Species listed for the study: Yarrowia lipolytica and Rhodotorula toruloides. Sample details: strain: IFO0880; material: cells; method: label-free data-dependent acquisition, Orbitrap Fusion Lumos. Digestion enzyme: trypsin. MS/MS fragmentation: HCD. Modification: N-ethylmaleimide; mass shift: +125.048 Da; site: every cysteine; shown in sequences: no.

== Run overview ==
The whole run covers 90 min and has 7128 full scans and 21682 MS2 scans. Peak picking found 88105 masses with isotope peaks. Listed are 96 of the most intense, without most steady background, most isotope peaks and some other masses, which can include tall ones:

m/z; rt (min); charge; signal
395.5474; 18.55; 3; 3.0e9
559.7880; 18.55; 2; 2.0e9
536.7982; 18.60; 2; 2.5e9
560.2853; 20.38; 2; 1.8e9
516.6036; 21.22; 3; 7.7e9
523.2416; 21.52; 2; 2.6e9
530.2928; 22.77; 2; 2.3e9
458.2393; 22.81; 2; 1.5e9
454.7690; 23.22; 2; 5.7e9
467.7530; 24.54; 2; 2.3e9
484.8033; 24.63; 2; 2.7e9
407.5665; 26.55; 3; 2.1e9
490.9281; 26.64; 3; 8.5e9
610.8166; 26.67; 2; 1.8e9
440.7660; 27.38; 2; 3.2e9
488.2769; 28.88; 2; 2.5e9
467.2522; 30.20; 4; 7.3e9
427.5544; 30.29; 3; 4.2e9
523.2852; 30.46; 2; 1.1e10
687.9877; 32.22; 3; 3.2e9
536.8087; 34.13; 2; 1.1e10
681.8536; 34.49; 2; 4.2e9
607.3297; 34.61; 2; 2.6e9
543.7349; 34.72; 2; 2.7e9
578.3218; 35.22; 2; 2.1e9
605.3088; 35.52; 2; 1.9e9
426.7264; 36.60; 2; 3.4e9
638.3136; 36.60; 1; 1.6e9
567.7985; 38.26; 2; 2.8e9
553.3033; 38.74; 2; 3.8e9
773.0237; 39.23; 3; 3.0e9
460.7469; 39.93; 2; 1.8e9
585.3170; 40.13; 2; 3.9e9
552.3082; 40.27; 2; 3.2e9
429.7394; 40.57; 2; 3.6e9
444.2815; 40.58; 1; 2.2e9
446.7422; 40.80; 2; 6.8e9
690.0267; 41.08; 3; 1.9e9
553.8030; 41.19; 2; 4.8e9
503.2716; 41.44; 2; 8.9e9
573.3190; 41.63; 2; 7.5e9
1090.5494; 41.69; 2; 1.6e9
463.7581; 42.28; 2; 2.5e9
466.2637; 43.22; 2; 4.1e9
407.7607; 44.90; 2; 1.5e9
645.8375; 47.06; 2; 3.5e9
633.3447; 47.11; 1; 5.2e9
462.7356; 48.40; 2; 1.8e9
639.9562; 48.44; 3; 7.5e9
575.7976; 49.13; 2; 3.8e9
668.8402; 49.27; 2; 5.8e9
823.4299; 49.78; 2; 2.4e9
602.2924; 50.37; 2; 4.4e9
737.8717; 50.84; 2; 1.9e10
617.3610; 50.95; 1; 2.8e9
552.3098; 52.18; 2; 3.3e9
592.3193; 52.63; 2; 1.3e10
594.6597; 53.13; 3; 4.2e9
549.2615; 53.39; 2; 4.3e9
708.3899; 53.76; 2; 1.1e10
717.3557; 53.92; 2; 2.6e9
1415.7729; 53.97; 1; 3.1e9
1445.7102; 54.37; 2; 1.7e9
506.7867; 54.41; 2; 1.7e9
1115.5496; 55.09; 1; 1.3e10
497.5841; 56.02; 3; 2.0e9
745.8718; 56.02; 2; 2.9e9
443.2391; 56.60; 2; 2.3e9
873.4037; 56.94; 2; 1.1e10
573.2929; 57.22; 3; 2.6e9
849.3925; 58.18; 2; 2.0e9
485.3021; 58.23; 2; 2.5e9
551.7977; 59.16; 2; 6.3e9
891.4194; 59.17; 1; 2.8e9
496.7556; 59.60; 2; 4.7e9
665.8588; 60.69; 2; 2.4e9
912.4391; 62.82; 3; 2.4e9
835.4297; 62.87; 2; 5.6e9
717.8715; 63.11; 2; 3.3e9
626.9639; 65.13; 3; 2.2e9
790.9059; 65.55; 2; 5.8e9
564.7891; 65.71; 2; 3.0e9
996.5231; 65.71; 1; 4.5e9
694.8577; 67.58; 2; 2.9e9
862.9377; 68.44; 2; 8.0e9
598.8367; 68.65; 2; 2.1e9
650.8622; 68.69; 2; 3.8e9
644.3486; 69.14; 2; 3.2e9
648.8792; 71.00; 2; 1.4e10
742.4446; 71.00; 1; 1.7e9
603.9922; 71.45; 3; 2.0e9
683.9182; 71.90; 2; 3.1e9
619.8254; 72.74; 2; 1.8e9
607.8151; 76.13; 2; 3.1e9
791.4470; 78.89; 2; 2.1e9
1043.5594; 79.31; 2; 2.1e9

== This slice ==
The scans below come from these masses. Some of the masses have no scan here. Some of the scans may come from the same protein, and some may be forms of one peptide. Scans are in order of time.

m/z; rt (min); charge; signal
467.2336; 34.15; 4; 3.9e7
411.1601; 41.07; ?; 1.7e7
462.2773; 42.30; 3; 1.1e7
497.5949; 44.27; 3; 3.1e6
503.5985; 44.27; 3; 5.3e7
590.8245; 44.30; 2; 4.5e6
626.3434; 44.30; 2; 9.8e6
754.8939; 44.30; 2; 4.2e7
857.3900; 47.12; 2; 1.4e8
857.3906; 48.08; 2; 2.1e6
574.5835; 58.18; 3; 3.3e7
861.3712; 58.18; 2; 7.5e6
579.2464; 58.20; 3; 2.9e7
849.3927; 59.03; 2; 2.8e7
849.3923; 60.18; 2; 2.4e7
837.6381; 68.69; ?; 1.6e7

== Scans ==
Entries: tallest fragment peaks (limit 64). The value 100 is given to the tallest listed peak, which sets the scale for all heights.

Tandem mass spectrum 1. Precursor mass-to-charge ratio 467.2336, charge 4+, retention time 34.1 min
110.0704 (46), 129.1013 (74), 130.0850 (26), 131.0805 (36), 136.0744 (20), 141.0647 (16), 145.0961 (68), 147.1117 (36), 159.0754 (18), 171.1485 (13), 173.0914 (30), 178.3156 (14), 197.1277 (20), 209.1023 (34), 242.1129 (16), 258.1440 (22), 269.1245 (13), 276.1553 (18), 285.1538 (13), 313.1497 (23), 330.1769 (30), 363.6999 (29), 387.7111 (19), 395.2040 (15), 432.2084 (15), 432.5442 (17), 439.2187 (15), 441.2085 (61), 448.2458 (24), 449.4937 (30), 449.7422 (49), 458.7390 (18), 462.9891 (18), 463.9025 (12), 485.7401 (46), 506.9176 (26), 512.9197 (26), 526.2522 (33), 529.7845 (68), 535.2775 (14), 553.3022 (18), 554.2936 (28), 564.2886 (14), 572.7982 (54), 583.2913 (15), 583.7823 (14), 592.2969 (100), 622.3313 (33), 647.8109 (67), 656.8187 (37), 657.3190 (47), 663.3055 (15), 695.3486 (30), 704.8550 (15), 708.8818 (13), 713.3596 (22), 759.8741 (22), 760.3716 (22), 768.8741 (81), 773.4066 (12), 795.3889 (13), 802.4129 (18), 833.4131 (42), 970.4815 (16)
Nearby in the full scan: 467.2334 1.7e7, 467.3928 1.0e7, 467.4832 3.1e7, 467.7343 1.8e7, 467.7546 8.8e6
Annotated peaks: Imm-H 110.0704 | y1-H2O 129.1013 | y1-NH3 130.0850 | Imm-Y 136.0744 | AS(-18.01) internal 141.0647 | a2 145.0961 | y1 147.1117 | b2 173.0914 | b3 242.1129 | y2-H2O 258.1440 | S(-18.01)AQ internal 269.1245 | y2 276.1553 | a4 285.1538 | b4 313.1497 | y11³⁺ 395.2040 | y3 439.2187 | b5 441.2085 | y8²⁺ 485.7401 | y4 526.2522 | y9²⁺ 535.2775 | b6 554.2936 | y11-H2O²⁺ 583.2913 | y11-NH3²⁺ 583.7823 | y11²⁺ 592.2969 | y12-H2O²⁺ 647.8109 | y12²⁺ 656.8187 | y12²⁺ iso1 657.3190 | y5 663.3055 | y13-NH3²⁺ 704.8550 | y13²⁺ 713.3596 | y14-NH3²⁺ 768.8741 | y7 833.4131 | y8 970.4815
Best hit: TAS(-18.01)AQLEGGVHGLHSYEK
Chance of being right: 70%
Other possibilities: T(-18.01)ASAQLEGGVHGLHSYEK, probability 5%; TASAQLE(-18.01)GGVHGLHSYEK, probability 5%; something else, probability 20%
Positional isomers that this scan does not fully resolve.

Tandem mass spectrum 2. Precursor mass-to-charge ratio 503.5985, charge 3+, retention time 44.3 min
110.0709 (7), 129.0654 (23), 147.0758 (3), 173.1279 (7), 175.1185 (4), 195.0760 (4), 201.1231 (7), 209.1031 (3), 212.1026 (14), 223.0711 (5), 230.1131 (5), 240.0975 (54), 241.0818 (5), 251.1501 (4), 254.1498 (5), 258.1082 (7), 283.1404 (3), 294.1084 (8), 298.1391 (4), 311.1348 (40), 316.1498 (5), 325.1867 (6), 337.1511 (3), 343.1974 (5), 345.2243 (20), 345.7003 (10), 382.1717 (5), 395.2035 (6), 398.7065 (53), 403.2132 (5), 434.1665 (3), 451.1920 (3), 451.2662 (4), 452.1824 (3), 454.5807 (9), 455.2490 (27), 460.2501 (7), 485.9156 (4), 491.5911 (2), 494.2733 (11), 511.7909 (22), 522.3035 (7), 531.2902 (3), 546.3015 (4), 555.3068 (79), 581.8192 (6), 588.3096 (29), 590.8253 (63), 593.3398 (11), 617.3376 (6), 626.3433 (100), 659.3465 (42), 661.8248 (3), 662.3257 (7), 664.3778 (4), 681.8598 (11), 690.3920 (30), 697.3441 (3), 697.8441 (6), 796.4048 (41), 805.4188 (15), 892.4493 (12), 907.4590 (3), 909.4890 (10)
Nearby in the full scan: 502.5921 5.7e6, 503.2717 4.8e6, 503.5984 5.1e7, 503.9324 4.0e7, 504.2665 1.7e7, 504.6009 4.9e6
Annotated peaks: Imm-H 110.0709 | AG internal 129.0654 | y1 175.1185 | HA internal 209.1031 | a2 230.1131 | b2-H2O 240.0975 | b2-NH3 241.0818 | IH internal 251.1501 | b2 258.1082 | b3-H2O 311.1348 | AASL internal 343.1974 | y3 345.2243 | b4-H2O 382.1717 | y8²⁺ 398.7065 | SLIH internal 451.2662 | y9²⁺ 455.2490 | y4 460.2501 | y10²⁺ 511.7909 | y5 531.2902 | y11-H2O²⁺ 546.3015 | y11²⁺ 555.3068 | y12-H2O²⁺ 581.8192 | y6 588.3096 | y12²⁺ 590.8253 | y13-H2O²⁺ 617.3376 | y13²⁺ 626.3433 | y7 659.3465 | y14-NH3²⁺ 681.8598 | y8 796.4048 | y9 909.4890
Best hit: EQAASLIHAGADGLR
Chance of being right: 99%
Likely also present: LSDPVVGYR [z=2] - b2 201.1231 | b3 316.1498 | y3 395.2035 | y4 494.2733 | y5 593.3398 | y6 690.3920 | y7 805.4188 | y8 892.4493

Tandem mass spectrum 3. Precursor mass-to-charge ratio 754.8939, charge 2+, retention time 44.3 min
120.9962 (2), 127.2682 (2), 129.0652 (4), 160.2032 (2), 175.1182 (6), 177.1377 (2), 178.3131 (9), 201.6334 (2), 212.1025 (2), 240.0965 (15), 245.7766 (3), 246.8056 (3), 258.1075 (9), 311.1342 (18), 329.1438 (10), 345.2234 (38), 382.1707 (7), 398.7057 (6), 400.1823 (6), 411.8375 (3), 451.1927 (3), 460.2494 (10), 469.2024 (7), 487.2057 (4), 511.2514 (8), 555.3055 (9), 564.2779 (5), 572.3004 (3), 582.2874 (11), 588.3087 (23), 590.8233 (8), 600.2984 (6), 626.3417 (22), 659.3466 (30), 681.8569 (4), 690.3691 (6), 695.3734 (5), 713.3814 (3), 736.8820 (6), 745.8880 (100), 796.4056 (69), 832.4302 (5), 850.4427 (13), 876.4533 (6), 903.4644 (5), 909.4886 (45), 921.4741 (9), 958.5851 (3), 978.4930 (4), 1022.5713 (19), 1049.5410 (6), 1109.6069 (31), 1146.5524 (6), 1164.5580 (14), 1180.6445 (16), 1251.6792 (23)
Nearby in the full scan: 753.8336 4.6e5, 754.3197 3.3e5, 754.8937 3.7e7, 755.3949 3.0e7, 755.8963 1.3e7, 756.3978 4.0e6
The same neutral mass as scan 2, at another charge and at about the same time. The peaks in common include scan 2's y6, y7, y8, y8²⁺, y9, y11²⁺, y12²⁺ and y13²⁺.
Annotated peaks: AG internal 129.0652 | y1 175.1182 | b2-H2O 240.0965 | b2 258.1075 | b3-H2O 311.1342 | b3 329.1438 | y3 345.2234 | b4-H2O 382.1707 | y8²⁺ 398.7057 | b4 400.1823 | y4 460.2494 | b5-H2O 469.2024 | y11²⁺ 555.3055 | a6 572.3004 | b6-H2O 582.2874 | y6 588.3087 | y12²⁺ 590.8233 | b6 600.2984 | y13²⁺ 626.3417 | y7 659.3466 | y14-NH3²⁺ 681.8569 | y14²⁺ 690.3691 | b7-H2O 695.3734 | b7 713.3814 | precursor-H2O²⁺ 745.8880 | y8 796.4056 | b8-H2O 832.4302 | b8 850.4427 | b9-H2O 903.4644 | y9 909.4886 | b9 921.4741 | b10 978.4930 | y10 1022.5713 | b11 1049.5410 | y11 1109.6069 | b12-H2O 1146.5524 | b12 1164.5580 | y12 1180.6445 | y13 1251.6792
Best hit: EQAASLIHAGADGLR
Chance of being right: 99%

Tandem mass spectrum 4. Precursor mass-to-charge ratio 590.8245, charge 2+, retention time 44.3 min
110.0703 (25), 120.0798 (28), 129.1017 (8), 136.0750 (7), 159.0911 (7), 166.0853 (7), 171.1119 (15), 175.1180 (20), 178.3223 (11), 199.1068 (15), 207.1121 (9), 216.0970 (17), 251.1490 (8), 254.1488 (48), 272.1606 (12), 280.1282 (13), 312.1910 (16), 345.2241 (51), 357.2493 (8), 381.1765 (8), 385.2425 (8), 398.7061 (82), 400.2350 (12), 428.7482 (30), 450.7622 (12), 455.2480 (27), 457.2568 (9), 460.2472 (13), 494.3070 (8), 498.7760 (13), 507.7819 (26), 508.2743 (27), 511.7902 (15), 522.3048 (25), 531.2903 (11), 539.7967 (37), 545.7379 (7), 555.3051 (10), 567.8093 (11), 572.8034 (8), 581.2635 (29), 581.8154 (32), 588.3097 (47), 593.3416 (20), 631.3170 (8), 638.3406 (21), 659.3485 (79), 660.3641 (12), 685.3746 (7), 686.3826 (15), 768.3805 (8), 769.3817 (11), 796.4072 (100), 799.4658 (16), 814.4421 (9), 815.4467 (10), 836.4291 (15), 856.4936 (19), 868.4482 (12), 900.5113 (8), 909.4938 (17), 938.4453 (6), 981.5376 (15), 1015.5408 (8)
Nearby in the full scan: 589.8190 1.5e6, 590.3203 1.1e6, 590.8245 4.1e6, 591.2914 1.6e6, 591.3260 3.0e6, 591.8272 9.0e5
Compared with scan 3, this peptide measures about 328.14 Da lighter. The two peak together, so the shorter may have broken off the longer in the ion source. Recurring here: that scan's y3, y4, y6, y7, y8, y8²⁺, y9 and y11²⁺. Shifted by that mass: scan 3's b6 to 272.1606 (b3 here), b7 to 385.2425 (b4 here), b8 to 522.3048 (b5 here), b9 to 593.3416 (b6 here), b12 to 836.4291 (b9 here).
Annotated peaks: Imm-H 110.0703 | GL internal 171.1119 | y1 175.1180 | IH internal 251.1490 | b3-H2O 254.1488 | b3 272.1606 | y3 345.2241 | a4 357.2493 | b4 385.2425 | y8²⁺ 398.7061 | y9²⁺ 455.2480 | y4 460.2472 | a5 494.3070 | y10²⁺ 511.7902 | b5 522.3048 | y5 531.2903 | y11²⁺ 555.3051 | precursor-H2O²⁺ 581.8154 | y6 588.3097 | b6 593.3416 | y7 659.3485 | y8 796.4072 | b9 836.4291 | y9 909.4938
Best hit: ASLIHAGADGLR
Chance of being right: 99%

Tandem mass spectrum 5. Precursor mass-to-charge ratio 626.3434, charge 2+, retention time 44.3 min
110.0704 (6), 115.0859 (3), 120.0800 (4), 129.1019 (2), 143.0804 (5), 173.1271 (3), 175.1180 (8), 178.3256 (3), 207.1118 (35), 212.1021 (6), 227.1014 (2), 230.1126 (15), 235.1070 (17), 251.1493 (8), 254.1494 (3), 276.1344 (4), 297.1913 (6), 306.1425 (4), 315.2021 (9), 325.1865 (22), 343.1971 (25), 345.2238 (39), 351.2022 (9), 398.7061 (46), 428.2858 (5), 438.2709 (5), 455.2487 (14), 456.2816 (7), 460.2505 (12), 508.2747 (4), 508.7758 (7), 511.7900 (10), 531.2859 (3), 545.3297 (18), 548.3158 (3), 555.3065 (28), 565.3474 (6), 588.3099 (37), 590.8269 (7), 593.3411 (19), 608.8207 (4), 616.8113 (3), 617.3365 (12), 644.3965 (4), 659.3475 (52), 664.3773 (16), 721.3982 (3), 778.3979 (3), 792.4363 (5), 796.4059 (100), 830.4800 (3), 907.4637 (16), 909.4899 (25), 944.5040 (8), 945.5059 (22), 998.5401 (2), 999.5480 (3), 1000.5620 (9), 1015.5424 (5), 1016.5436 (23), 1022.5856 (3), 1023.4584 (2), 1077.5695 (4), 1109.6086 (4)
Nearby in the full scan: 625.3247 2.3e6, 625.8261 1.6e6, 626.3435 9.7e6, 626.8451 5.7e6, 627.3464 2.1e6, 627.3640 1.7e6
Relative to scan 4, this peptide measures about 71.04 Da heavier. The two peak together, so the shorter may have broken off the longer in the ion source. The peaks in common include scan 4's y6, y7, y8, y8²⁺, y9, y9²⁺, y10²⁺ and y11²⁺. Moved by the same mass: that scan's b3 to 343.1971 (b4 here), b4 to 456.2816 (b5 here), b5 to 593.3411 (b6 here), b6 to 664.3773 (b7 here), b9 to 907.4637 (b10 here).
Annotated peaks: Imm-H 110.0704 | a2 115.0859 | b2 143.0804 | y1 175.1180 | b3-H2O 212.1021 | b3 230.1126 | IH internal 251.1493 | a4 315.2021 | b4-H2O 325.1865 | b4 343.1971 | y3 345.2238 | y8²⁺ 398.7061 | a5 428.2858 | b5-H2O 438.2709 | y9²⁺ 455.2487 | b5 456.2816 | y4 460.2505 | y10²⁺ 511.7900 | y5 531.2859 | y11²⁺ 555.3065 | a6 565.3474 | y6 588.3099 | y12²⁺ 590.8269 | b6 593.3411 | precursor-H2O²⁺ 617.3365 | y7 659.3475 | b7 664.3773 | b8 721.3982 | y8-H2O 778.3979 | b9 792.4363 | y8 796.4059 | b10 907.4637 | y9 909.4899 | b12 1077.5695 | y11 1109.6086
Best hit: AASLIHAGADGLR
Chance of being right: 99%

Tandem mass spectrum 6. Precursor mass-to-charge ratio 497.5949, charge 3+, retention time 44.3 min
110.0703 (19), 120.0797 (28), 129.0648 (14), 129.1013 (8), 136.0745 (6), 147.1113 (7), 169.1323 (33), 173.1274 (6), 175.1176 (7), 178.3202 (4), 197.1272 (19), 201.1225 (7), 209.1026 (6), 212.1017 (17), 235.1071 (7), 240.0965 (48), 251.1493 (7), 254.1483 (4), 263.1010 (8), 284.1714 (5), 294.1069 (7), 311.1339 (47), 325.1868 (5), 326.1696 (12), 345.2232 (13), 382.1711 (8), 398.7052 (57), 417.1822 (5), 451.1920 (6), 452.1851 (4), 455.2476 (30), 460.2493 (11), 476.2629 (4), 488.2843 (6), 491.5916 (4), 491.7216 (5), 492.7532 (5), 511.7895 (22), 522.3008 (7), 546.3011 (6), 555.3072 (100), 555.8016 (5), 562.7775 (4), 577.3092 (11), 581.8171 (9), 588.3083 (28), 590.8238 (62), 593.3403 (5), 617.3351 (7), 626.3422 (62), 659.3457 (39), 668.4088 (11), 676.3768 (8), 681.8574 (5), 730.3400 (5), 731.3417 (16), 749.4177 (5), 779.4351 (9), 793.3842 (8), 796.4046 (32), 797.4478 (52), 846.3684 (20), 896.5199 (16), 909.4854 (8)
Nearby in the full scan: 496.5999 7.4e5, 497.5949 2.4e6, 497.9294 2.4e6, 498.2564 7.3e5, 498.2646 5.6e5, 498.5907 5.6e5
Compared with scan 3, the neutral mass is about 18.01 Da lighter. Shared peaks include scan 3's y6, y7, y8, y8²⁺, y9, y11²⁺, y12²⁺ and y13²⁺. Moved by the same mass: that scan's b2 to 240.0965, b3 to 311.1339, b4 to 382.1711.
Annotated peaks: Imm-H 110.0703 | AG internal 129.0648 | SL-CO internal 173.1274 | y1 175.1176 | SL internal 201.1225 | HA internal 209.1026 | a2 212.1017 | b2 240.0965 | IH internal 251.1493 | b3-NH3 294.1069 | b3 311.1339 | y3 345.2232 | b4 382.1711 | y8²⁺ 398.7052 | b5-H2O 451.1920 | y9²⁺ 455.2476 | y4 460.2493 | precursor-H2O³⁺ 491.5916 | y10²⁺ 511.7895 | y11-H2O²⁺ 546.3011 | y11²⁺ 555.3072 | y12-H2O²⁺ 581.8171 | y6 588.3083 | y12²⁺ 590.8238 | y13-H2O²⁺ 617.3351 | y13²⁺ 626.3422 | y7 659.3457 | y14-NH3²⁺ 681.8574 | y8 796.4046 | y9 909.4854
Best hit: (-18.01)-EQAASLIHAGADGLR
Chance of being right: 75%
Other possibilities: something else, probability 25%

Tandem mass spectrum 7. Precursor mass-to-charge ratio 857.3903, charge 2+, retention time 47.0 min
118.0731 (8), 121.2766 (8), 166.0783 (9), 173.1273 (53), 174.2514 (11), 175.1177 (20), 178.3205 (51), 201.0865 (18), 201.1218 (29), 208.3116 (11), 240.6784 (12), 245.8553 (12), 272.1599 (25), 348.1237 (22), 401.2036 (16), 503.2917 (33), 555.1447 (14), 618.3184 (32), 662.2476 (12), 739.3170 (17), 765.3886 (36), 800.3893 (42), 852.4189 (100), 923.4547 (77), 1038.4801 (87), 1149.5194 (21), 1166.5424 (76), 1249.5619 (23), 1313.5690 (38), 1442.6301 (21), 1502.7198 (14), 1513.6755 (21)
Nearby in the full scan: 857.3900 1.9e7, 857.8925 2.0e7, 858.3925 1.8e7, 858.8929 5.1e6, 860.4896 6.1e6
Annotated peaks: a2 173.1273 | y1 175.1177 | AE internal 201.0865 | b2 201.1218 | b3 272.1599 | AEM(+15.99) internal 348.1237 | b4 401.2036 | y4 503.2917 | y5 618.3184 | y6 765.3886 | y7 852.4189 | y8 923.4547 | y9 1038.4801 | y10-NH3 1149.5194 | y10 1166.5424 | y11 1313.5690 | y12 1442.6301 | y13 1513.6755
Best hit: SIAEM(+15.99)QDASFDNTLR
Chance of being right: 99%

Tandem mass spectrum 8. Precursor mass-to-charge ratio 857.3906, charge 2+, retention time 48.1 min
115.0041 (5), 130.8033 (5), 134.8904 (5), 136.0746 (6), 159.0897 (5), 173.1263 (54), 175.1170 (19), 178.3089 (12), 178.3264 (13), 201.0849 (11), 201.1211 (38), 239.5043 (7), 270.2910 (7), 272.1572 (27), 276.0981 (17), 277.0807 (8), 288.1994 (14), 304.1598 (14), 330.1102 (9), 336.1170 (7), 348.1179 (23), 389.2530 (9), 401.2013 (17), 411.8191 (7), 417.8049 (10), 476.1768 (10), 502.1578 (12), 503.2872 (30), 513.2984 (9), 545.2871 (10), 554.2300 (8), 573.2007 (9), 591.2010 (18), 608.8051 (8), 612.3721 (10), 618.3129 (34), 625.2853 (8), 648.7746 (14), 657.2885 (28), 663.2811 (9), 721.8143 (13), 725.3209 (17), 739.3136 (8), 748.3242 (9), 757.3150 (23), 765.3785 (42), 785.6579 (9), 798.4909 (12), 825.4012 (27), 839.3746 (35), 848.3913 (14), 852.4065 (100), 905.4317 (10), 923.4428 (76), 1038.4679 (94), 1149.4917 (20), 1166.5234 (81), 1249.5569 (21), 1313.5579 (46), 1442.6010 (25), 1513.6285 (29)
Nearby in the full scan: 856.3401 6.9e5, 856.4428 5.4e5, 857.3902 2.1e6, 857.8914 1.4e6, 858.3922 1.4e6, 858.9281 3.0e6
The same precursor as scan 7. Recurring here: scan 7's y5, y6, y7, y8, y9, y10, y11 and y12.
Annotated peaks: a2 173.1263 | y1 175.1170 | AE internal 201.0849 | b2 201.1211 | b3 272.1572 | M(+15.99)Q internal 276.0981 | EM(+15.99) internal 277.0807 | y2 288.1994 | AEM(+15.99)-H2O internal 330.1102 | AEM(+15.99) internal 348.1179 | y3 389.2530 | b4 401.2013 | AEM(+15.99)Q internal 476.1768 | y4 503.2872 | y5 618.3129 | y11-CH4SO²⁺ 625.2853 | y11-NH3²⁺ 648.7746 | y11²⁺ 657.2885 | y12²⁺ 721.8143 | y13-CH4SO²⁺ 725.3209 | y13-H2O²⁺ 748.3242 | y13²⁺ 757.3150 | y6 765.3785 | precursor-H2O²⁺ 848.3913 | y7 852.4065 | y8-H2O 905.4317 | y8 923.4428 | y9 1038.4679 | y10-NH3 1149.4917 | y10 1166.5234 | y11-CH4SO 1249.5569 | y11 1313.5579 | y12 1442.6010 | y13 1513.6285
Best hit: SIAEM(+15.99)QDASFDNTLR
Chance of being right: 99%

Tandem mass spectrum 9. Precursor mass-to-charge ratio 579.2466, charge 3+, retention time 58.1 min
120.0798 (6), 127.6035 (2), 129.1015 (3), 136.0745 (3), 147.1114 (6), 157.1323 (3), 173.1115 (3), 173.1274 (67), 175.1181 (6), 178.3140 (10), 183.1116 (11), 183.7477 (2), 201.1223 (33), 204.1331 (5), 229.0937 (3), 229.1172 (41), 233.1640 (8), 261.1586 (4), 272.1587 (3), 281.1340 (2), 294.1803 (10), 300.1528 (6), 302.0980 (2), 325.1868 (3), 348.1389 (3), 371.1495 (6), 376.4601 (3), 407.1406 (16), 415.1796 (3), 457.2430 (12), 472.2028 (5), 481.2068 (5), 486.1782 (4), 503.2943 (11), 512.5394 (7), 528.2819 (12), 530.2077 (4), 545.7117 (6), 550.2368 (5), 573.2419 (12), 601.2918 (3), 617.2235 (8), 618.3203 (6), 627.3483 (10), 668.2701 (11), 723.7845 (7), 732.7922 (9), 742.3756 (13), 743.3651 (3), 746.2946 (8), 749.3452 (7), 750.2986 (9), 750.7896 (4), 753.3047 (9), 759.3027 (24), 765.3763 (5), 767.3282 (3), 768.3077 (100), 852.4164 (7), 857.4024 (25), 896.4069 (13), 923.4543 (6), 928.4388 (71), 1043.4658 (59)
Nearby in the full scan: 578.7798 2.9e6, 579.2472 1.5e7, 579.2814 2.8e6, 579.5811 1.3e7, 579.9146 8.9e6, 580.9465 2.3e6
Against scan 8, this peptide measures about 21.95 Da heavier. Recurring here: scan 8's b2, b3, y1, y4, y5, y6, y7 and y8. Moved by the same mass, divided by the ion's charge: scan 8's y11²⁺ to 668.2701, y12²⁺ to 732.7922, y13²⁺ to 768.3077.
Annotated peaks: Imm-F 120.0798 | a2 173.1274 | y1 175.1181 | b2-H2O 183.1116 | b2 201.1223 | b3 272.1587 | y4 503.2943 | y13³⁺ 512.5394 | y9-NH3²⁺ 530.2077 | y14³⁺ 550.2368 | precursor-H2O³⁺ 573.2419 | y5-NH3 601.2918 | y5 618.3203 | y11²⁺ 668.2701 | y12-H2O²⁺ 723.7845 | y12²⁺ 732.7922 | y13-H2O²⁺ 759.3027 | y6 765.3763 | y13²⁺ 768.3077 | y7 852.4164 | y8 923.4543
Best hit: SIAEMQDASFDNTLR, carrying a calcium ion in place of two protons (+37.947 Da) at an undetermined site
Chance of being right: 90%

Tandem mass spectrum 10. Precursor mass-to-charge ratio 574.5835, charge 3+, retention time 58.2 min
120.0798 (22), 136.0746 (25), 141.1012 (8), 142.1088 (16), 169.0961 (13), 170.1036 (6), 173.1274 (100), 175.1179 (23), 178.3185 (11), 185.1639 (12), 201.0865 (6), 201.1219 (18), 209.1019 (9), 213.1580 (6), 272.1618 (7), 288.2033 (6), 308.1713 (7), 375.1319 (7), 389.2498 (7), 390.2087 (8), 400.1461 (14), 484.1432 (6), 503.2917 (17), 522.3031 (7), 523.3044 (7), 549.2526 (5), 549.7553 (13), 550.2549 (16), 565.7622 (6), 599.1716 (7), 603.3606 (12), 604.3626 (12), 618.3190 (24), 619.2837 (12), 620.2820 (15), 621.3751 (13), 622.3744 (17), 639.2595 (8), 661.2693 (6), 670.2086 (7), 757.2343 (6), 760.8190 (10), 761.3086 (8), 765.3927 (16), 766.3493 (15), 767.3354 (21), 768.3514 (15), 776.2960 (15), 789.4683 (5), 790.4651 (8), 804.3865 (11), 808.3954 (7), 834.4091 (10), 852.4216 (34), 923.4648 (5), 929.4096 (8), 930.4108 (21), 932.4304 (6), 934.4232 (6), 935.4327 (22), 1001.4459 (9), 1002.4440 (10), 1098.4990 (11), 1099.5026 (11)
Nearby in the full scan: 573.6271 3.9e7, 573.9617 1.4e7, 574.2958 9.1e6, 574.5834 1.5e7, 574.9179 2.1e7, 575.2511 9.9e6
Compared with scan 8, this peptide measures about 7.96 Da heavier. Recurring here: scan 8's b3, y1, y2, y3, y4, y5, y6 and y7. Shifted by that mass, divided by the ion's charge: that scan's y11²⁺ to 661.2693, y13²⁺ to 761.3086.
Annotated peaks: Imm-F 120.0798 | a2 173.1274 | y1 175.1179 | b2 201.1219 | b3 272.1618 | y2 288.2033 | y3 389.2498 | y4 503.2917 | y5 618.3190 | y11²⁺ 661.2693 | y13²⁺ 761.3086 | y6 765.3927 | y7-H2O 834.4091 | y7 852.4216 | y8 923.4648
Best hit: SIAEMQDASFDNTLR + an aluminium ion in place of three protons (+23.958 Da) (site open)
Chance of being right: 90%

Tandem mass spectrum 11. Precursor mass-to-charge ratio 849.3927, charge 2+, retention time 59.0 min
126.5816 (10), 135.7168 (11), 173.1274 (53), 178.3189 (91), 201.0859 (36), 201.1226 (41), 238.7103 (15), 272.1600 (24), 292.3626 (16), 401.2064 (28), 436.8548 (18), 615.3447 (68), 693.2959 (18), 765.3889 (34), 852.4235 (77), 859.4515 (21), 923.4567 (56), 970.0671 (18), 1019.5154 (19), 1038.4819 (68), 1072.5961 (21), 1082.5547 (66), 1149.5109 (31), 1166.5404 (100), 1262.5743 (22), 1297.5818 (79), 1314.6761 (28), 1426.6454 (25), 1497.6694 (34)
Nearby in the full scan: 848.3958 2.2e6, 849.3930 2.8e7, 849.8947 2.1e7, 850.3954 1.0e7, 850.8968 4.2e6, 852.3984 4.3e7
Against scan 7, the neutral mass is about 16.00 Da lighter. Shared peaks include that scan's b2, b3, b4, y6, y7, y8, y9 and y10. Moved by the same mass: that scan's y11 to 1297.5818, y13 to 1497.6694.
Annotated peaks: a2 173.1274 | AE internal 201.0859 | b2 201.1226 | b3 272.1600 | b4 401.2064 | y6 765.3889 | y7 852.4235 | y8 923.4567 | y9 1038.4819 | y10-NH3 1149.5109 | y10 1166.5404 | y11 1297.5818 | y13 1497.6694
Best hit: SIAEMQDASFDNTLR
Chance of being right: 99%

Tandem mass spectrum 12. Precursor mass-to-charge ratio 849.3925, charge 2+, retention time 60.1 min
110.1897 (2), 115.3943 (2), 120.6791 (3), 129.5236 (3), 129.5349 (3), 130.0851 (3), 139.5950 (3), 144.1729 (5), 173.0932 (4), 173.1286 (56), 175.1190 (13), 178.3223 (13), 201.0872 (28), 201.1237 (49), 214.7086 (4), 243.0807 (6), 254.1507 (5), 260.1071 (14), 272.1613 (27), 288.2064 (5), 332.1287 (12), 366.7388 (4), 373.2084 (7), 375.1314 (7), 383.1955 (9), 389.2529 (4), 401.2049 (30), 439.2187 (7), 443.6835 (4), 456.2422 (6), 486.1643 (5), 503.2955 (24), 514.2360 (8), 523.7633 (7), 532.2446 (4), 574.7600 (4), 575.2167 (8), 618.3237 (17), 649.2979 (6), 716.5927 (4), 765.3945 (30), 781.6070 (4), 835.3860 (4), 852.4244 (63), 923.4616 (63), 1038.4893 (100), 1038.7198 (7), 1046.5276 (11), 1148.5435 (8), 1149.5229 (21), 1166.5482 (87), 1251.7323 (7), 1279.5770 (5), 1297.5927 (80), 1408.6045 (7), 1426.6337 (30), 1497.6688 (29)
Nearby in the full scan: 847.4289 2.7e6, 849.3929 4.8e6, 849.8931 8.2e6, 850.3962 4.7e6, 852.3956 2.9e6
Same precursor as scan 11. Recurring here: that scan's b4, y6, y7, y8, y9, y10, y11 and y13.
Annotated peaks: AE-CO internal 173.0932 | a2 173.1286 | y1 175.1190 | AE internal 201.0872 | b2 201.1237 | b3-H2O 254.1507 | MQ internal 260.1071 | b3 272.1613 | y2 288.2064 | AEM internal 332.1287 | a4 373.2084 | b4-H2O 383.1955 | y3 389.2529 | b4 401.2049 | y4 503.2955 | b5-H2O 514.2360 | b5 532.2446 | y5 618.3237 | y11²⁺ 649.2979 | y6 765.3945 | y7 852.4244 | y8 923.4616 | y9 1038.4893 | y10-H2O 1148.5435 | y10-NH3 1149.5229 | y10 1166.5482 | y11-H2O 1279.5770 | y11 1297.5927 | y12 1426.6337 | y13 1497.6688
Best hit: SIAEMQDASFDNTLR
Chance of being right: 99%

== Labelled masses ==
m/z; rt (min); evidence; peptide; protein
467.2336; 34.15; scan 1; TAS(-18.01)AQLEGGVHGLHSYEK (site uncertain); Inosine-5'-monophosphate dehydrogenase (A0A0K3CAJ2)
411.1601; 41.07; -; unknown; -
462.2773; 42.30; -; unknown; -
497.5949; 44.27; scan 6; (-18.01)-EQAASLIHAGADGLR (uncertain); Inosine-5'-monophosphate dehydrogenase (A0A0K3CAJ2), if the peptide is right
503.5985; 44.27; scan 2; EQAASLIHAGADGLR; Inosine-5'-monophosphate dehydrogenase (A0A0K3CAJ2)
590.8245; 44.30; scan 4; ASLIHAGADGLR; Inosine-5'-monophosphate dehydrogenase (A0A0K3CAJ2)
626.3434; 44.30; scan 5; AASLIHAGADGLR; Inosine-5'-monophosphate dehydrogenase (A0A0K3CAJ2)
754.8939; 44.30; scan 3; EQAASLIHAGADGLR; Inosine-5'-monophosphate dehydrogenase (A0A0K3CAJ2)
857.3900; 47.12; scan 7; SIAEM(+15.99)QDASFDNTLR; Inosine-5'-monophosphate dehydrogenase (A0A0K3CAJ2)
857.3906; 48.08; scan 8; SIAEM(+15.99)QDASFDNTLR; Inosine-5'-monophosphate dehydrogenase (A0A0K3CAJ2)
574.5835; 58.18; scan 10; SIAEMQDASFDNTLR with an aluminium ion in place of three protons (+23.958 Da); the site is not settled; Inosine-5'-monophosphate dehydrogenase (A0A0K3CAJ2)
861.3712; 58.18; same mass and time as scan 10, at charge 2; SIAEMQDASFDNTLR with an aluminium ion in place of three protons (+23.958 Da); the site is not settled; Inosine-5'-monophosphate dehydrogenase (A0A0K3CAJ2)
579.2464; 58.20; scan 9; SIAEMQDASFDNTLR and a calcium ion in place of two protons (+37.947 Da), position not fixed by the fragments; Inosine-5'-monophosphate dehydrogenase (A0A0K3CAJ2)
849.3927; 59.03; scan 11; SIAEMQDASFDNTLR; Inosine-5'-monophosphate dehydrogenase (A0A0K3CAJ2)
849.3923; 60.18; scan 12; SIAEMQDASFDNTLR; Inosine-5'-monophosphate dehydrogenase (A0A0K3CAJ2)
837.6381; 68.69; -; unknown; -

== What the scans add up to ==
- Scans 1, 2, 3, 4, 5, 7, 8, 9, 10, 11 and 12: 5 peptides of Inosine-5'-monophosphate dehydrogenase (FGENESH: predicted gene_1.27, A0A0K3CAJ2). These scans cover residues 313-327, 492-506 and 511-528 of its 532 residues. Scan 6 may belong here too.